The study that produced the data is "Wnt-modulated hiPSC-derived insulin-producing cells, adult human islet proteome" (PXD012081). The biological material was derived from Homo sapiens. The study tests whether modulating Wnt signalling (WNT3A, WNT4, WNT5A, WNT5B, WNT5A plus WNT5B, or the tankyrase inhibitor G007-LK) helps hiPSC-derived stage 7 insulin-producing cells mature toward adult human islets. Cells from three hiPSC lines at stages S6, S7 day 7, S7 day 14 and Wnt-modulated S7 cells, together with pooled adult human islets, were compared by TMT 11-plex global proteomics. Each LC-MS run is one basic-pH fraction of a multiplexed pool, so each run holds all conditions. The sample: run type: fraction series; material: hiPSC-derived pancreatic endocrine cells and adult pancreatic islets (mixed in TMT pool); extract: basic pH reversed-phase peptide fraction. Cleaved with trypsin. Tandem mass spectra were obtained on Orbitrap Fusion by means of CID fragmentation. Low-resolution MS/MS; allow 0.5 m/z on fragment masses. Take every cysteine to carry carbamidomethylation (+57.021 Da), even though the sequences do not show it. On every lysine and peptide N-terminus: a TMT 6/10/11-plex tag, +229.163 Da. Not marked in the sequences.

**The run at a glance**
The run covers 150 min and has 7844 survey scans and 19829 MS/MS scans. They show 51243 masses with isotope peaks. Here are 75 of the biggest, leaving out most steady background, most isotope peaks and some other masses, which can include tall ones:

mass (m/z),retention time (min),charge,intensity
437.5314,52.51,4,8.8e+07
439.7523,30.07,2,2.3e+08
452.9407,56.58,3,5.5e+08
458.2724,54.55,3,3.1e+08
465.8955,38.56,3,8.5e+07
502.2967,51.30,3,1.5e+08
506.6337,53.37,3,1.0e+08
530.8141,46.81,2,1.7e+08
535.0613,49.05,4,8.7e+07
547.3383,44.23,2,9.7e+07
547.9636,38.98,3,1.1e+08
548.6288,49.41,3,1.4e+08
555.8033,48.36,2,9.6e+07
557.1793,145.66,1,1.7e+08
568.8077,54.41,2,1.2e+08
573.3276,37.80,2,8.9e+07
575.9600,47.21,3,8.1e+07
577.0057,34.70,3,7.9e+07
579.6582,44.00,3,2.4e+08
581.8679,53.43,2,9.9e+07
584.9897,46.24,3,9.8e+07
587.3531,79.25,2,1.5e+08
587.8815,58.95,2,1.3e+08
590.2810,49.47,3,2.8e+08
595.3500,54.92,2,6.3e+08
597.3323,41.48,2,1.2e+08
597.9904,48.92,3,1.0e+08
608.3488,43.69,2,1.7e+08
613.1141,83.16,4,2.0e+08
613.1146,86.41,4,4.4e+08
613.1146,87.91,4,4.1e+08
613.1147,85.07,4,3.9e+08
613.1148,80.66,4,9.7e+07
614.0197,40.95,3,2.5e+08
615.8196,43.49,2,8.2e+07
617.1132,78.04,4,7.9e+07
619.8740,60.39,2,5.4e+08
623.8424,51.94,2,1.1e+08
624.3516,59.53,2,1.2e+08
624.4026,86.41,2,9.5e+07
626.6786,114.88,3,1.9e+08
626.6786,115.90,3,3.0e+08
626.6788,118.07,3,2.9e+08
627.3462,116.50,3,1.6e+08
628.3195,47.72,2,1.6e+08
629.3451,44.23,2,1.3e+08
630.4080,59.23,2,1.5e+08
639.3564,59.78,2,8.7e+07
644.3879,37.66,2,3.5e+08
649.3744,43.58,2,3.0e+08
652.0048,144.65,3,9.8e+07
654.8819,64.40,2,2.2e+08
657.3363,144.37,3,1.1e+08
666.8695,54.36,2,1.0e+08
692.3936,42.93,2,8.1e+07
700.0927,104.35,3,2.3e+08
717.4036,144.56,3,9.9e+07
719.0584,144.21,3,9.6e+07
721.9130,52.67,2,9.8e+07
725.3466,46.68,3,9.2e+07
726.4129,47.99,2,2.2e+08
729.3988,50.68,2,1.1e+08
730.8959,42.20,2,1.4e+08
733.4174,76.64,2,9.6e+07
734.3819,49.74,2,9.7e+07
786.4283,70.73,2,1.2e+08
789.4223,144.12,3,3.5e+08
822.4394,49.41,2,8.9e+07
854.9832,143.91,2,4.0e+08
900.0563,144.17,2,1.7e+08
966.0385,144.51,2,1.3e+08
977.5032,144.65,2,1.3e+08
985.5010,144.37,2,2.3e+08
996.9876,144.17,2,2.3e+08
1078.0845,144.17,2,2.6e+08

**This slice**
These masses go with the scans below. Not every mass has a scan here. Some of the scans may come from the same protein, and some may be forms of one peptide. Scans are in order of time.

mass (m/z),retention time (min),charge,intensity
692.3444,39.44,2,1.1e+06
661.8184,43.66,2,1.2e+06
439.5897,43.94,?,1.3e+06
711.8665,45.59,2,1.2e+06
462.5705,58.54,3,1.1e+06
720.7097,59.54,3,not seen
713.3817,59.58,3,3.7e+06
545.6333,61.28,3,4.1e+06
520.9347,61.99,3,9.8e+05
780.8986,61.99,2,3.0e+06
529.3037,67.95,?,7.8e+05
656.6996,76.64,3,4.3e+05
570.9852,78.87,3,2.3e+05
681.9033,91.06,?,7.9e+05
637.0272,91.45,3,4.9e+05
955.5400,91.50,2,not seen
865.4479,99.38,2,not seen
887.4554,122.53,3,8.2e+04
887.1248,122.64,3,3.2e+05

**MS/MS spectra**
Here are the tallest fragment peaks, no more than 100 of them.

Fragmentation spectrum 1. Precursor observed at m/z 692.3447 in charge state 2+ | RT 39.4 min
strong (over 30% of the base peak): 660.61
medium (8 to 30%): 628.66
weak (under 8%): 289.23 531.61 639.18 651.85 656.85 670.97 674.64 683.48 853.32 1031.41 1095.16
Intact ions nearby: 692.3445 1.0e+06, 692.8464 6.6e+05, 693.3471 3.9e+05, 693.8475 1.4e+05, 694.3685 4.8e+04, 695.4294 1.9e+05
Interpreted peaks:
  289.23 y(2)
  660.61 y(5)
  683.48 precursor-H2O²⁺
Best match: LM(ox)M(ox)SELENR
Match probability: 90%
Runners-up: none found
From: Adenylate kinase 4, mitochondrial (AK4, P27144)

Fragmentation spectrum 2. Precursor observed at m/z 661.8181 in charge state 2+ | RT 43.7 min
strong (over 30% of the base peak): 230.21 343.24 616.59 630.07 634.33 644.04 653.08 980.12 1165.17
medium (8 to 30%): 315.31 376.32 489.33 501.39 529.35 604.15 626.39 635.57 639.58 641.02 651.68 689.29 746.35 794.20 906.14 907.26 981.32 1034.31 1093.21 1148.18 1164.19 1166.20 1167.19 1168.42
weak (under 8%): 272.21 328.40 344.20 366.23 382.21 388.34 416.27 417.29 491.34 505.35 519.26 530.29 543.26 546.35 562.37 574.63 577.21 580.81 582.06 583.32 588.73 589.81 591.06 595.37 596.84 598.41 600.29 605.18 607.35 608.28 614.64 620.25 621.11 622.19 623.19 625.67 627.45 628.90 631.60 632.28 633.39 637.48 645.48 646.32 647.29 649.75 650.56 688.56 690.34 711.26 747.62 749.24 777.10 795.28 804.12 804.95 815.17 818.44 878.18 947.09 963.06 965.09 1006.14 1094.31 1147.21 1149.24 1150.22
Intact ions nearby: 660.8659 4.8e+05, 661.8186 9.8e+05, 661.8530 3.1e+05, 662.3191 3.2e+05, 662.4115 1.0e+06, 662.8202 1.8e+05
Interpreted peaks:
  315.31 a(1)
  343.24 b(1)
  501.39 a(2)
  529.35 b(2)
  530.29 b(2) isotope
  577.21 y(4)
  634.33 y(5)
  653.08 precursor-H2O²⁺
  689.29 b(3)
  690.34 b(3) isotope
  746.35 b(4)
  794.20 y(6)
  795.28 y(6) isotope
  906.14 b(5)
  980.12 y(7)
  981.32 y(7) isotope
  1034.31 b(6)
Best match: LWCGCQNR
Match probability: 99%
Runners-up: none found
From: Rho guanine nucleotide exchange factor 17 (ARHGEF17, Q96PE2)

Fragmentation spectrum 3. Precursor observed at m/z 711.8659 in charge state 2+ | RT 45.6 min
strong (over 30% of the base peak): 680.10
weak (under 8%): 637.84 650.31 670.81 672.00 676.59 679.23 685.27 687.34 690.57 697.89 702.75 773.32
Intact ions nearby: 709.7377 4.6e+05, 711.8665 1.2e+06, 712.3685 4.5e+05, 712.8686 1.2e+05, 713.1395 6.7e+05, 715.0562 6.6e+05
Interpreted peaks:
  773.32 y(7)
Best match: GSM(ox)EAGPYLPR
Match probability: 60%
Runners-up: none found
From: Rho guanine nucleotide exchange factor 40 (ARHGEF40, Q8TER5), if the peptide is right

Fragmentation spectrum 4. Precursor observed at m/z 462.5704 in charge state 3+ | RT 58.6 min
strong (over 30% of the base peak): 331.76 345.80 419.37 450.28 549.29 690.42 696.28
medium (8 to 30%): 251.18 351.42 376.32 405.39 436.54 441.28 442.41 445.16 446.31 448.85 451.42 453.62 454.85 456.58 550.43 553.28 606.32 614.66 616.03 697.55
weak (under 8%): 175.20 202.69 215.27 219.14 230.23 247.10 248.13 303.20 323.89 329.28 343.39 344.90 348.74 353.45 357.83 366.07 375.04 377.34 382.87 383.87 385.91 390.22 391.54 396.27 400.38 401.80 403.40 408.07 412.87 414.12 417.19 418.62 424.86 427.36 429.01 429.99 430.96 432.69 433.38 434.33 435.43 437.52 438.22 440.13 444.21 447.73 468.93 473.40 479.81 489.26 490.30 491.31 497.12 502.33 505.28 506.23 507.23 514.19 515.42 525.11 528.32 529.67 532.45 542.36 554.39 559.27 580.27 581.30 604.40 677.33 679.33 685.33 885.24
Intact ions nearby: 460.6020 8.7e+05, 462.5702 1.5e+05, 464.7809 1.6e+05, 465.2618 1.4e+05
Interpreted peaks:
  175.20 y(1)
  303.20 y(2)
  345.80 b(3)²⁺
  348.74 y(5)²⁺
  390.22 b(1)
  419.37 b(4)²⁺
  450.28 y(3)
  456.58 precursor-H2O³⁺
  549.29 y(4)
  550.43 y(4) isotope
  553.28 b(2)
  554.39 b(2) isotope
  606.32 b(7)²⁺
  690.42 b(3)
  696.28 y(5)
Best match: CYHFVFQR
Match probability: 99%
Runners-up: none found
From: Alpha-1,2-mannosyltransferase ALG9 (ALG9, Q9H6U8)

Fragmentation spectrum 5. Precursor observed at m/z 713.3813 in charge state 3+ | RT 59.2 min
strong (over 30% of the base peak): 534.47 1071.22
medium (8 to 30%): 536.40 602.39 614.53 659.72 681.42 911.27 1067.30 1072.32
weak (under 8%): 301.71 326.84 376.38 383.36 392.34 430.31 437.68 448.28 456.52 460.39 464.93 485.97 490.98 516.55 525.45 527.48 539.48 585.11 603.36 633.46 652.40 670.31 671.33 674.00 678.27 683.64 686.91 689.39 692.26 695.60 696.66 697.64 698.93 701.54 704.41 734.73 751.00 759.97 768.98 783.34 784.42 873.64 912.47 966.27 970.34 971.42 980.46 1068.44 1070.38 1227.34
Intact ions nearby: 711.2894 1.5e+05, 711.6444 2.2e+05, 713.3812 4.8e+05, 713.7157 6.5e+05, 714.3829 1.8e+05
Interpreted peaks:
  534.47 y(8)²⁺
  536.40 b(9)²⁺
  602.39 y(3)
  603.36 y(3) isotope
  614.53 y(9)²⁺
  670.31 b(6)
  671.33 b(6) isotope
  678.27 y(10)²⁺
  681.42 b(12)²⁺
  689.39 y(4)
  768.98 b(14)²⁺
  783.34 b(7)
  784.42 b(7) isotope
  911.27 b(8)
  912.47 b(8) isotope
  970.34 y(7)
  971.42 y(7) isotope
  1067.30 y(8)
  1068.44 y(8) isotope
  1071.22 b(9)
  1072.32 b(9) isotope
Best match: AGGGPTLQCPPPSSPEK
Match probability: 99%
Runners-up: none found
From: Membrane-bound acylglycerophosphatidylinositol O-acyltransferase MBOAT7 (MBOAT7, Q96N66)

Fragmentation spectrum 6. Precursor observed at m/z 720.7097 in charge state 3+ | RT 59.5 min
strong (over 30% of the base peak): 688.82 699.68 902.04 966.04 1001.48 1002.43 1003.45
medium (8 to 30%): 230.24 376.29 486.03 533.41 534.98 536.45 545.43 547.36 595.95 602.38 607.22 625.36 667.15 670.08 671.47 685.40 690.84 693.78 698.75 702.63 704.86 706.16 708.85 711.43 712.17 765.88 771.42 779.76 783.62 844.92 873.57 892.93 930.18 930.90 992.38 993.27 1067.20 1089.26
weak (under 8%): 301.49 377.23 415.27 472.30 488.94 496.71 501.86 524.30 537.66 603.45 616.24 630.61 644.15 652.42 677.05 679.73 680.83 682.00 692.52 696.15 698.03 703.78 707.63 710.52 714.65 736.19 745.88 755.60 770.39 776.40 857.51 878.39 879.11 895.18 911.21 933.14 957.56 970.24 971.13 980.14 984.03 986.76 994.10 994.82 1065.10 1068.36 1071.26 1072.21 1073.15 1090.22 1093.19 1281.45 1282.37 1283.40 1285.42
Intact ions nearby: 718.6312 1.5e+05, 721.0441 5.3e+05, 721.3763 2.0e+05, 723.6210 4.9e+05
Against scan 5, the neutral mass is about 21.99 Da heavier. The peaks in common include scan 5's b(7). Moved by the same mass, divided by the ion's charge: scan 5's y(4) to 711.43, y(7) to 992.38, y(8)²⁺ to 545.43, y(9)²⁺ to 625.36.
Interpreted peaks:
  376.29 y(1)
  377.23 y(1) isotope
  415.27 b(3)
  472.30 b(4)
  536.45 b(9)²⁺ or y(8)-H2O²⁺
  545.43 y(8)²⁺
  625.36 y(9)²⁺
  652.42 b(6)-H2O
  711.43 y(4)
  745.88 y(11)²⁺
  783.62 b(7)
  844.92 y(13)²⁺
  873.57 y(14)²⁺
  892.93 b(16)²⁺ or y(15)-H2O²⁺
  902.04 y(15)²⁺
  930.90 y(16)²⁺
  992.38 y(7)
Best match: AGGGPTLQCPPPSSPEK and a sodium ion in place of a proton (+21.982 Da), position not fixed by the fragments
Match probability: 90%
Runners-up: none found
From: Membrane-bound acylglycerophosphatidylinositol O-acyltransferase MBOAT7 (MBOAT7, Q96N66)

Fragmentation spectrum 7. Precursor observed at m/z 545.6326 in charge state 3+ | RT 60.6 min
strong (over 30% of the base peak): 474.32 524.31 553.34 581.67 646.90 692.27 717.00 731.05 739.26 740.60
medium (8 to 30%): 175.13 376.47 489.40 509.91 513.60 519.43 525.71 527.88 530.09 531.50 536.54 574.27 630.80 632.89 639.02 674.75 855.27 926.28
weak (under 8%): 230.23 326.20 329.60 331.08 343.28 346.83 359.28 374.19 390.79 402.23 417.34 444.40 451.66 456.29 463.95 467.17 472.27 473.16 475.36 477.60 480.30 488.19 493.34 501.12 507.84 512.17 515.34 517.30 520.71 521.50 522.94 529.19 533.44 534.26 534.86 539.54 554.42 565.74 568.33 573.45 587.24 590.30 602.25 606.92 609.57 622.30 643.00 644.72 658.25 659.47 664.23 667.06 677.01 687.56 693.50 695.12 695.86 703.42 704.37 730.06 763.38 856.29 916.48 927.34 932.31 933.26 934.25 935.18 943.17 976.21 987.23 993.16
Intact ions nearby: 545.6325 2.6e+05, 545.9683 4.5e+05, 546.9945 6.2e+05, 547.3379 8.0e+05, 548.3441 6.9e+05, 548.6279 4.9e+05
Interpreted peaks:
  175.13 y(1)
  343.28 y(3)
  359.28 b(1)
  474.32 b(2)
  475.36 b(2) isotope
  517.30 a(3)
  553.34 y(5)
  554.42 y(5) isotope
  581.67 y(10)²⁺
  639.02 y(11)²⁺
  646.90 b(9)²⁺
  692.27 b(4)
  731.05 b(11)²⁺
  855.27 b(5)
  856.29 b(5) isotope
  926.28 b(6)
  927.34 b(6) isotope
Best match: EDAFYARPLPAR
Match probability: 99%
Runners-up: none found
From: Membrane-bound acylglycerophosphatidylinositol O-acyltransferase MBOAT7 (MBOAT7, Q96N66)

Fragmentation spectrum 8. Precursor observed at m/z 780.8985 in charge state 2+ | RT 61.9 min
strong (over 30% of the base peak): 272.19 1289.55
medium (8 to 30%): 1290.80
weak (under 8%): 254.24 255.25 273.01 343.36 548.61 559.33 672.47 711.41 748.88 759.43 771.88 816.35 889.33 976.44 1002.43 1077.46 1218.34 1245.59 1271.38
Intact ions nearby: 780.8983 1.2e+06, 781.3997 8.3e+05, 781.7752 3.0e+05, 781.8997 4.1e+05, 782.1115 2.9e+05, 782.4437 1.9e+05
Interpreted peaks:
  272.19 y(2)
  559.33 b(3)
  672.47 b(4)
  759.43 b(5)
  816.35 b(6)
  976.44 b(7)
  1002.43 y(9)
  1077.46 b(8)
  1289.55 b(10)
Best match: ISELSGCTPDPR
Match probability: 99%
Runners-up: none found
From: L-2-hydroxyglutarate dehydrogenase, mitochondrial (L2HGDH, Q9H9P8)

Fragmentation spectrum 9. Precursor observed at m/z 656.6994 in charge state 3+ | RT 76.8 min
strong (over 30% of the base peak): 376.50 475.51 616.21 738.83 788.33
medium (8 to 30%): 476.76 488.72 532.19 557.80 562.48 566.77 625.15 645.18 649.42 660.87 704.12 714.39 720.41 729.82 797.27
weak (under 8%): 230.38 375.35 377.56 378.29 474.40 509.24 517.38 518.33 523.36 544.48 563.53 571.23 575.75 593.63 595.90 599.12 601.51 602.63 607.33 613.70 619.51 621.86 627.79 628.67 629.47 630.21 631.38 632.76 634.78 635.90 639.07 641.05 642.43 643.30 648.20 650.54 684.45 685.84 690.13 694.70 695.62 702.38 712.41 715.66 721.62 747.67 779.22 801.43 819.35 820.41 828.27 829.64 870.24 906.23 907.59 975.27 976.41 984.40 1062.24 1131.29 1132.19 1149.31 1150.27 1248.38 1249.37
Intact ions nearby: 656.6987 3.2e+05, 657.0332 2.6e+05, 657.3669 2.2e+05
Interpreted peaks:
  376.50 y(1)
  377.56 y(1) isotope
  475.51 y(2)
  488.72 b(7)²⁺ or y(8)-H2O²⁺
  532.19 b(8)²⁺
  562.48 y(3)
  563.53 y(3) isotope
  575.75 b(9)²⁺
  601.51 b(4)
  602.63 b(4) isotope
  616.21 b(10)-H2O²⁺
  625.15 b(10)²⁺
  631.38 y(4)-H2O
  649.42 y(4)
  650.54 y(4) isotope
  684.45 y(11)²⁺
  704.12 b(12)²⁺
  714.39 b(5)
  720.41 y(5)
  738.83 b(13)-H2O²⁺
  747.67 b(13)²⁺
  788.33 b(14)-H2O²⁺
  797.27 b(14)²⁺
Best match: SGNIINM(ox)SSVASSVK
Match probability: 99%
Runners-up: none found
From: Dehydrogenase/reductase SDR family member 6 (BDH2, Q9BUT1)

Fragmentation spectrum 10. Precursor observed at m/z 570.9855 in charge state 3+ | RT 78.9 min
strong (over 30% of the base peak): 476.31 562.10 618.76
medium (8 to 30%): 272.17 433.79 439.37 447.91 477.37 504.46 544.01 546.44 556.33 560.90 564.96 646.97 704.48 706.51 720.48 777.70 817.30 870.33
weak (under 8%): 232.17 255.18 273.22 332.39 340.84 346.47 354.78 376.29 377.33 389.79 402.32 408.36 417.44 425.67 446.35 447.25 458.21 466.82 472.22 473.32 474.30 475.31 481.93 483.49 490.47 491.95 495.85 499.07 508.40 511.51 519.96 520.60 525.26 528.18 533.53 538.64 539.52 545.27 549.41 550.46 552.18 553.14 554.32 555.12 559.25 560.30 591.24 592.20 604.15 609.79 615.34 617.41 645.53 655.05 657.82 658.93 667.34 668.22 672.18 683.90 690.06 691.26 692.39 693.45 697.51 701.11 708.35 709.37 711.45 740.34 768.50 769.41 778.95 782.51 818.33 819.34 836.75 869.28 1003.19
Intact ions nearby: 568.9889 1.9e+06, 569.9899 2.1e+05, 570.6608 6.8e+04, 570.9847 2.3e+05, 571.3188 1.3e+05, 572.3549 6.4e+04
Interpreted peaks:
  272.17 y(2)
  447.91 b(5)²⁺
  476.31 y(4)
  477.37 y(4) isotope
  504.46 b(6)²⁺
  560.90 b(7)²⁺
  564.96 precursor-H2O³⁺
  591.24 y(5)
  592.20 y(5) isotope
  618.76 b(8)²⁺
  646.97 b(9)²⁺
  704.48 y(6)
  708.35 b(4)
  709.37 b(4) isotope
  720.48 b(10)²⁺
  817.30 y(7)
  818.33 y(7) isotope
Best match: RGQHWLLDGFPR
Match probability: 99%
Runners-up: none found
From: Adenylate kinase 4, mitochondrial (AK4, P27144)

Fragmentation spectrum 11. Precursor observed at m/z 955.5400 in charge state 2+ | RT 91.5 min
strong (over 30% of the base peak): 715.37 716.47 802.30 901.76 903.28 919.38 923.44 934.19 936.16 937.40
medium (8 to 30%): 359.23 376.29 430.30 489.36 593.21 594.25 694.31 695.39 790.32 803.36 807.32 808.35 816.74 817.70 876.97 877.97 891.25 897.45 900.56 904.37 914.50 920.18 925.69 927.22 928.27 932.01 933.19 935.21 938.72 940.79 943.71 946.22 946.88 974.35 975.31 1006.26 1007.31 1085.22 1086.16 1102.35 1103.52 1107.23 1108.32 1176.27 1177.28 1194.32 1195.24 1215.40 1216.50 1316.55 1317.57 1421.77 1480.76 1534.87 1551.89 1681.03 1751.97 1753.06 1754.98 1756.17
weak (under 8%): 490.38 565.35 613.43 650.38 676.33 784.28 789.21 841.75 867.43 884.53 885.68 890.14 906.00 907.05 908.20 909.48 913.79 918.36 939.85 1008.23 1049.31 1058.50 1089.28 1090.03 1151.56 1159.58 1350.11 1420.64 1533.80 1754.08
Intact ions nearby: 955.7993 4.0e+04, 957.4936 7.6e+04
Interpreted peaks:
  359.23 b(1)
  376.29 y(1)
  430.30 b(2)
  489.36 y(2)
  490.38 y(2) isotope
  593.21 b(3)
  594.25 b(3) isotope
  676.33 b(4)-H2O
  694.31 b(4)
  695.39 b(4) isotope
  715.37 y(4)
  716.47 y(4) isotope
  784.28 y(5)-H2O
  789.21 b(5)-H2O
  802.30 y(5)
  803.36 y(5) isotope
  807.32 b(5)
  903.28 y(6)
  918.36 b(6)-NH3
  974.35 y(7)
  1006.26 b(7)
  1089.28 b(8)-H2O
  1102.35 y(8)
  1107.23 b(8)
  1194.32 b(9)
  1215.40 y(9)
  1316.55 y(10)
  1420.64 b(11)
Best match: EAYTLQATSPEIK as its M+1 isotope
Match probability: 99%
Runners-up: none found
From: Rho guanine nucleotide exchange factor 40 (ARHGEF40, Q8TER5)

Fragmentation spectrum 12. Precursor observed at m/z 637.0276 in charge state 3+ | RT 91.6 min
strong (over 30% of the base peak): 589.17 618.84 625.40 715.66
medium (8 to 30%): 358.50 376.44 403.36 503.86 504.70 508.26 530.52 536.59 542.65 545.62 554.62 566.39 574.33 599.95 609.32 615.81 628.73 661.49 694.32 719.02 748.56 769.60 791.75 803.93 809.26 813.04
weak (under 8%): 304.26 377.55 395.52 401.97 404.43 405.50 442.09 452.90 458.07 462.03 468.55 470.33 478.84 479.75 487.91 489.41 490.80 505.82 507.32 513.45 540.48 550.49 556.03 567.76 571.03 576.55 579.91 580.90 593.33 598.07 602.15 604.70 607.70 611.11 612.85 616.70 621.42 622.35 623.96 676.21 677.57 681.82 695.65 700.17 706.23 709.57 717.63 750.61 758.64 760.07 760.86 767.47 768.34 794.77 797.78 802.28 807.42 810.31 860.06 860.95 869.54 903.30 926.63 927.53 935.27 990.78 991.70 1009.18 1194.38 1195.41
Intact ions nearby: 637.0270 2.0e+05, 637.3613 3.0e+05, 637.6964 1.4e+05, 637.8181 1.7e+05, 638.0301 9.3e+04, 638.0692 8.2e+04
Interpreted peaks:
  358.50 y(4)²⁺ or y(1)-H2O
  376.44 y(1)
  377.55 y(1) isotope
  489.41 y(2)
  503.86 b(7)²⁺
  545.62 b(8)-H2O²⁺
  554.62 b(8)²⁺
  589.17 b(9)-H2O²⁺
  593.33 b(3)
  618.84 y(3)
  694.32 b(4)
  715.66 y(4)
Best match: EAYTLQATSPEIK
Match probability: 99%
Runners-up: none found
From: Rho guanine nucleotide exchange factor 40 (ARHGEF40, Q8TER5)

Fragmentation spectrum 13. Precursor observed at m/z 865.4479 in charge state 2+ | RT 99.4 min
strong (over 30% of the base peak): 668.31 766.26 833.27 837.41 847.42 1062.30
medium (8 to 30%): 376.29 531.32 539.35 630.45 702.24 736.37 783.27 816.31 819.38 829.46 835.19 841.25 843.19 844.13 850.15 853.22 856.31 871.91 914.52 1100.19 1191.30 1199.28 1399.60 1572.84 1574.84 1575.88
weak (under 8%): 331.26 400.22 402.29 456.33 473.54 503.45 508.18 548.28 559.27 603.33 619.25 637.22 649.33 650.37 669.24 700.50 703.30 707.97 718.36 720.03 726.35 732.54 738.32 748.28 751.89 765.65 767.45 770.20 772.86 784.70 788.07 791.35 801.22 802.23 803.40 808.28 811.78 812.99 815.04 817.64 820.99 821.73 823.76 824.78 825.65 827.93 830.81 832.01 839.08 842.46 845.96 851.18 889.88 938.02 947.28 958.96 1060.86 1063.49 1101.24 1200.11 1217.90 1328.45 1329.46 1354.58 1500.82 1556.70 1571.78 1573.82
Interpreted peaks:
  331.26 b(1)
  376.29 y(1)
  402.29 b(2)
  531.32 b(3)
  539.35 y(2)
  630.45 b(4)
  668.31 y(3)
  669.24 y(3) isotope
  766.26 y(4)-NH3
  767.45 y(4)-NH3 isotope
  783.27 y(4)
  816.31 b(5)
  856.31 precursor-H2O²⁺
  914.52 y(5)
  947.28 b(6)
  1062.30 b(7)
  1063.49 b(7) isotope
  1100.19 y(6)
  1101.24 y(6) isotope
  1191.30 b(8)
  1199.28 y(7)
  1200.11 y(7) isotope
  1328.45 y(8)
  1329.46 y(8) isotope
  1354.58 b(9)
  1399.60 y(9)
Best match: TAEVWMDEYK
Match probability: 99%
Runners-up: none found
From: Polypeptide N-acetylgalactosaminyltransferase 16 (GALNT16, Q8N428) (or a close relative)

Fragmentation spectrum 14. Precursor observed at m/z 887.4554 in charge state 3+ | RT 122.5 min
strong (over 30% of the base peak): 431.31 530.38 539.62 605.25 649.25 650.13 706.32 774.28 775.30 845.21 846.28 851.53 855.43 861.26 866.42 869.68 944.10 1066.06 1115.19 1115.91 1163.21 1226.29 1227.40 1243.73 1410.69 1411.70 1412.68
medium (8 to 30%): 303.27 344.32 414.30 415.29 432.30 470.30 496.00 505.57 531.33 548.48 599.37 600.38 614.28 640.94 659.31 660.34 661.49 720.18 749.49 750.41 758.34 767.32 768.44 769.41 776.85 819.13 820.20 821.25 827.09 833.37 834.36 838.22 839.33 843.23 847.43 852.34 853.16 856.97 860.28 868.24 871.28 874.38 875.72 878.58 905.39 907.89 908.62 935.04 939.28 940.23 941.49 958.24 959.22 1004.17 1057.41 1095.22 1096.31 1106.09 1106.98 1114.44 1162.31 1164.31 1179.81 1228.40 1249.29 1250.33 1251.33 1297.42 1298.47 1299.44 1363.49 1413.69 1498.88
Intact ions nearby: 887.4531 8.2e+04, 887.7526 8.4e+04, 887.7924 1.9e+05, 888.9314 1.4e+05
Interpreted peaks:
  303.27 y(2)
  431.31 y(3)
  432.30 y(3) isotope
  530.38 y(4)
  640.94 b(12)-H2O²⁺
  650.13 b(12)²⁺
  659.31 y(5)
  706.32 b(13)²⁺
  774.28 y(6)
  775.30 y(6) isotope
  845.21 y(7)
  861.26 y(16)²⁺
  908.62 b(17)²⁺
  935.04 b(18)-H2O²⁺
  944.10 b(18)²⁺
  958.24 y(8)
  1066.06 b(20)²⁺
  1114.44 b(10)
  1115.91 b(21)²⁺
  1162.31 y(10)
  1179.81 b(22)²⁺
  1227.40 b(11)
  1228.40 b(11) isotope
  1243.73 b(23)²⁺
  1298.47 b(12)
  1299.44 b(12) isotope
  1411.70 b(13)
  1412.68 b(13) isotope
  1498.88 b(14)
Best match: N(deam)APSPAATSSIAISGM(ox)IADEVQQR
Match probability: 25%
Runners-up: NAPSPAATSSIAISGM(ox)IADEVQ(deam)QR 5%
The fragments leave the site open.
From: L-2-hydroxyglutarate dehydrogenase, mitochondrial (L2HGDH, Q9H9P8), if the peptide is right

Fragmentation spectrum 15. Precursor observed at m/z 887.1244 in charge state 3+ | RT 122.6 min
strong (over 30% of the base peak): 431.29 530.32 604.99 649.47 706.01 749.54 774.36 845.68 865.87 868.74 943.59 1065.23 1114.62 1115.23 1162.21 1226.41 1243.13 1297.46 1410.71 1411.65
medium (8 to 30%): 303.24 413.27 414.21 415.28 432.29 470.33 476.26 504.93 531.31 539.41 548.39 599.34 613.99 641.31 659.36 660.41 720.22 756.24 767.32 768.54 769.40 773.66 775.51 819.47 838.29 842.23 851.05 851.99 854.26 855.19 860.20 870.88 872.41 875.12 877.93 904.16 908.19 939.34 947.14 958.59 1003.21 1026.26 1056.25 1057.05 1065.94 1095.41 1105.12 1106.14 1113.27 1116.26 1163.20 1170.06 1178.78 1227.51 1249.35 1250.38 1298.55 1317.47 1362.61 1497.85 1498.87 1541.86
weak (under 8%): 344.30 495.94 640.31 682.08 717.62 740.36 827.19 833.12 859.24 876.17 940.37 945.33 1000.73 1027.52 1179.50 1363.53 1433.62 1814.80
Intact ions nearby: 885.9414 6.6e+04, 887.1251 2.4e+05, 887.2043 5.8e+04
Interpreted peaks:
  303.24 y(2)
  344.30 b(1)
  413.27 y(3)-H2O
  414.21 y(3)-NH3
  415.28 b(2)
  431.29 y(3)
  432.29 y(3) isotope
  530.32 y(4)
  531.31 y(4) isotope
  599.34 b(4)
  640.31 b(12)-H2O²⁺
  641.31 y(5)-H2O
  649.47 b(12)²⁺
  659.36 y(5)
  660.41 y(5) isotope
  682.08 y(12)²⁺
  706.01 b(13)²⁺
  717.62 y(13)²⁺
  740.36 b(14)-H2O²⁺
  749.54 b(14)²⁺
  767.32 b(6)
  774.36 y(6)
  775.51 y(6) isotope
  838.29 b(7)
  845.68 y(7)
  908.19 b(17)²⁺
  939.34 b(8)
  940.37 b(8) isotope
  943.59 b(18)²⁺
  947.14 y(18)²⁺
  958.59 y(8)
  1106.14 b(21)-H2O²⁺
  1115.23 b(21)²⁺
  1162.21 y(10)
  1163.20 y(10) isotope
  1170.06 b(22)-H2O²⁺
  1179.50 b(22)²⁺
  1243.13 b(23)²⁺
  1249.35 y(11)
  1250.38 y(11) isotope
  1297.46 b(12)
  1298.55 b(12) isotope
  1362.61 y(12)
  1363.53 y(12) isotope
  1410.71 b(13)
  1411.65 b(13) isotope
  1433.62 y(13)
  1497.85 b(14)
  1498.87 b(14) isotope
  1814.80 b(17)
Best match: NAPSPAATSSIAISGM(ox)IADEVQQR
Match probability: 99%
Runners-up: none found
From: L-2-hydroxyglutarate dehydrogenase, mitochondrial (L2HGDH, Q9H9P8)

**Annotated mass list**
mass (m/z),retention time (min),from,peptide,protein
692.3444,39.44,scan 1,LM(ox)M(ox)SELENR,AK4
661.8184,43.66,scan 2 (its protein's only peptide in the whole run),LWCGCQNR,ARHGEF17 (rests on one peptide)
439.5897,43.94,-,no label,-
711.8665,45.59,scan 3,GSM(ox)EAGPYLPR (uncertain),"ARHGEF40, if the peptide is right"
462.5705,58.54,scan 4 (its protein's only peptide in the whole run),CYHFVFQR,ALG9 (rests on one peptide)
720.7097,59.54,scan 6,AGGGPTLQCPPPSSPEK + a sodium ion in place of a proton (+21.982 Da) (site open),MBOAT7
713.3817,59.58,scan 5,AGGGPTLQCPPPSSPEK,MBOAT7
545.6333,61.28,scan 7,EDAFYARPLPAR,MBOAT7
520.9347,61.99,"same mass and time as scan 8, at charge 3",ISELSGCTPDPR,L2HGDH
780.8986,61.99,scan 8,ISELSGCTPDPR,L2HGDH
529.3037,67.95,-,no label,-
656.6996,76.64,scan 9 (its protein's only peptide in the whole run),SGNIINM(ox)SSVASSVK,BDH2 (rests on one peptide)
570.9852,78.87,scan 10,RGQHWLLDGFPR,AK4
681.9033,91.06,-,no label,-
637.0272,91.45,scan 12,EAYTLQATSPEIK,ARHGEF40
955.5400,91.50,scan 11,EAYTLQATSPEIK as its M+1 isotope,ARHGEF40
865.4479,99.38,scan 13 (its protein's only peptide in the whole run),TAEVWMDEYK,GALNT16 (or a close relative) (rests on one peptide)
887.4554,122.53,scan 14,N(deam)APSPAATSSIAISGM(ox)IADEVQQR (only a guess),"L2HGDH, if the peptide is right"
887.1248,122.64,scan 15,NAPSPAATSSIAISGM(ox)IADEVQQR,L2HGDH

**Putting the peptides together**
- Scans 1 and 10: 2 peptides of Adenylate kinase 4, mitochondrial (AK4, P27144). These scans cover residues 72-92 of its 223 residues.
- Scans 5, 6 and 7: 2 peptides of Membrane-bound acylglycerophosphatidylinositol O-acyltransferase MBOAT7 (MBOAT7, Q96N66). These scans cover residues 219-230 and 272-288 of its 472 residues.
- Scans 8 and 15: 2 peptides of L-2-hydroxyglutarate dehydrogenase, mitochondrial (L2HGDH, Q9H9P8). These scans cover residues 266-277 and 437-460 of its 463 residues. Scan 14 may belong here too.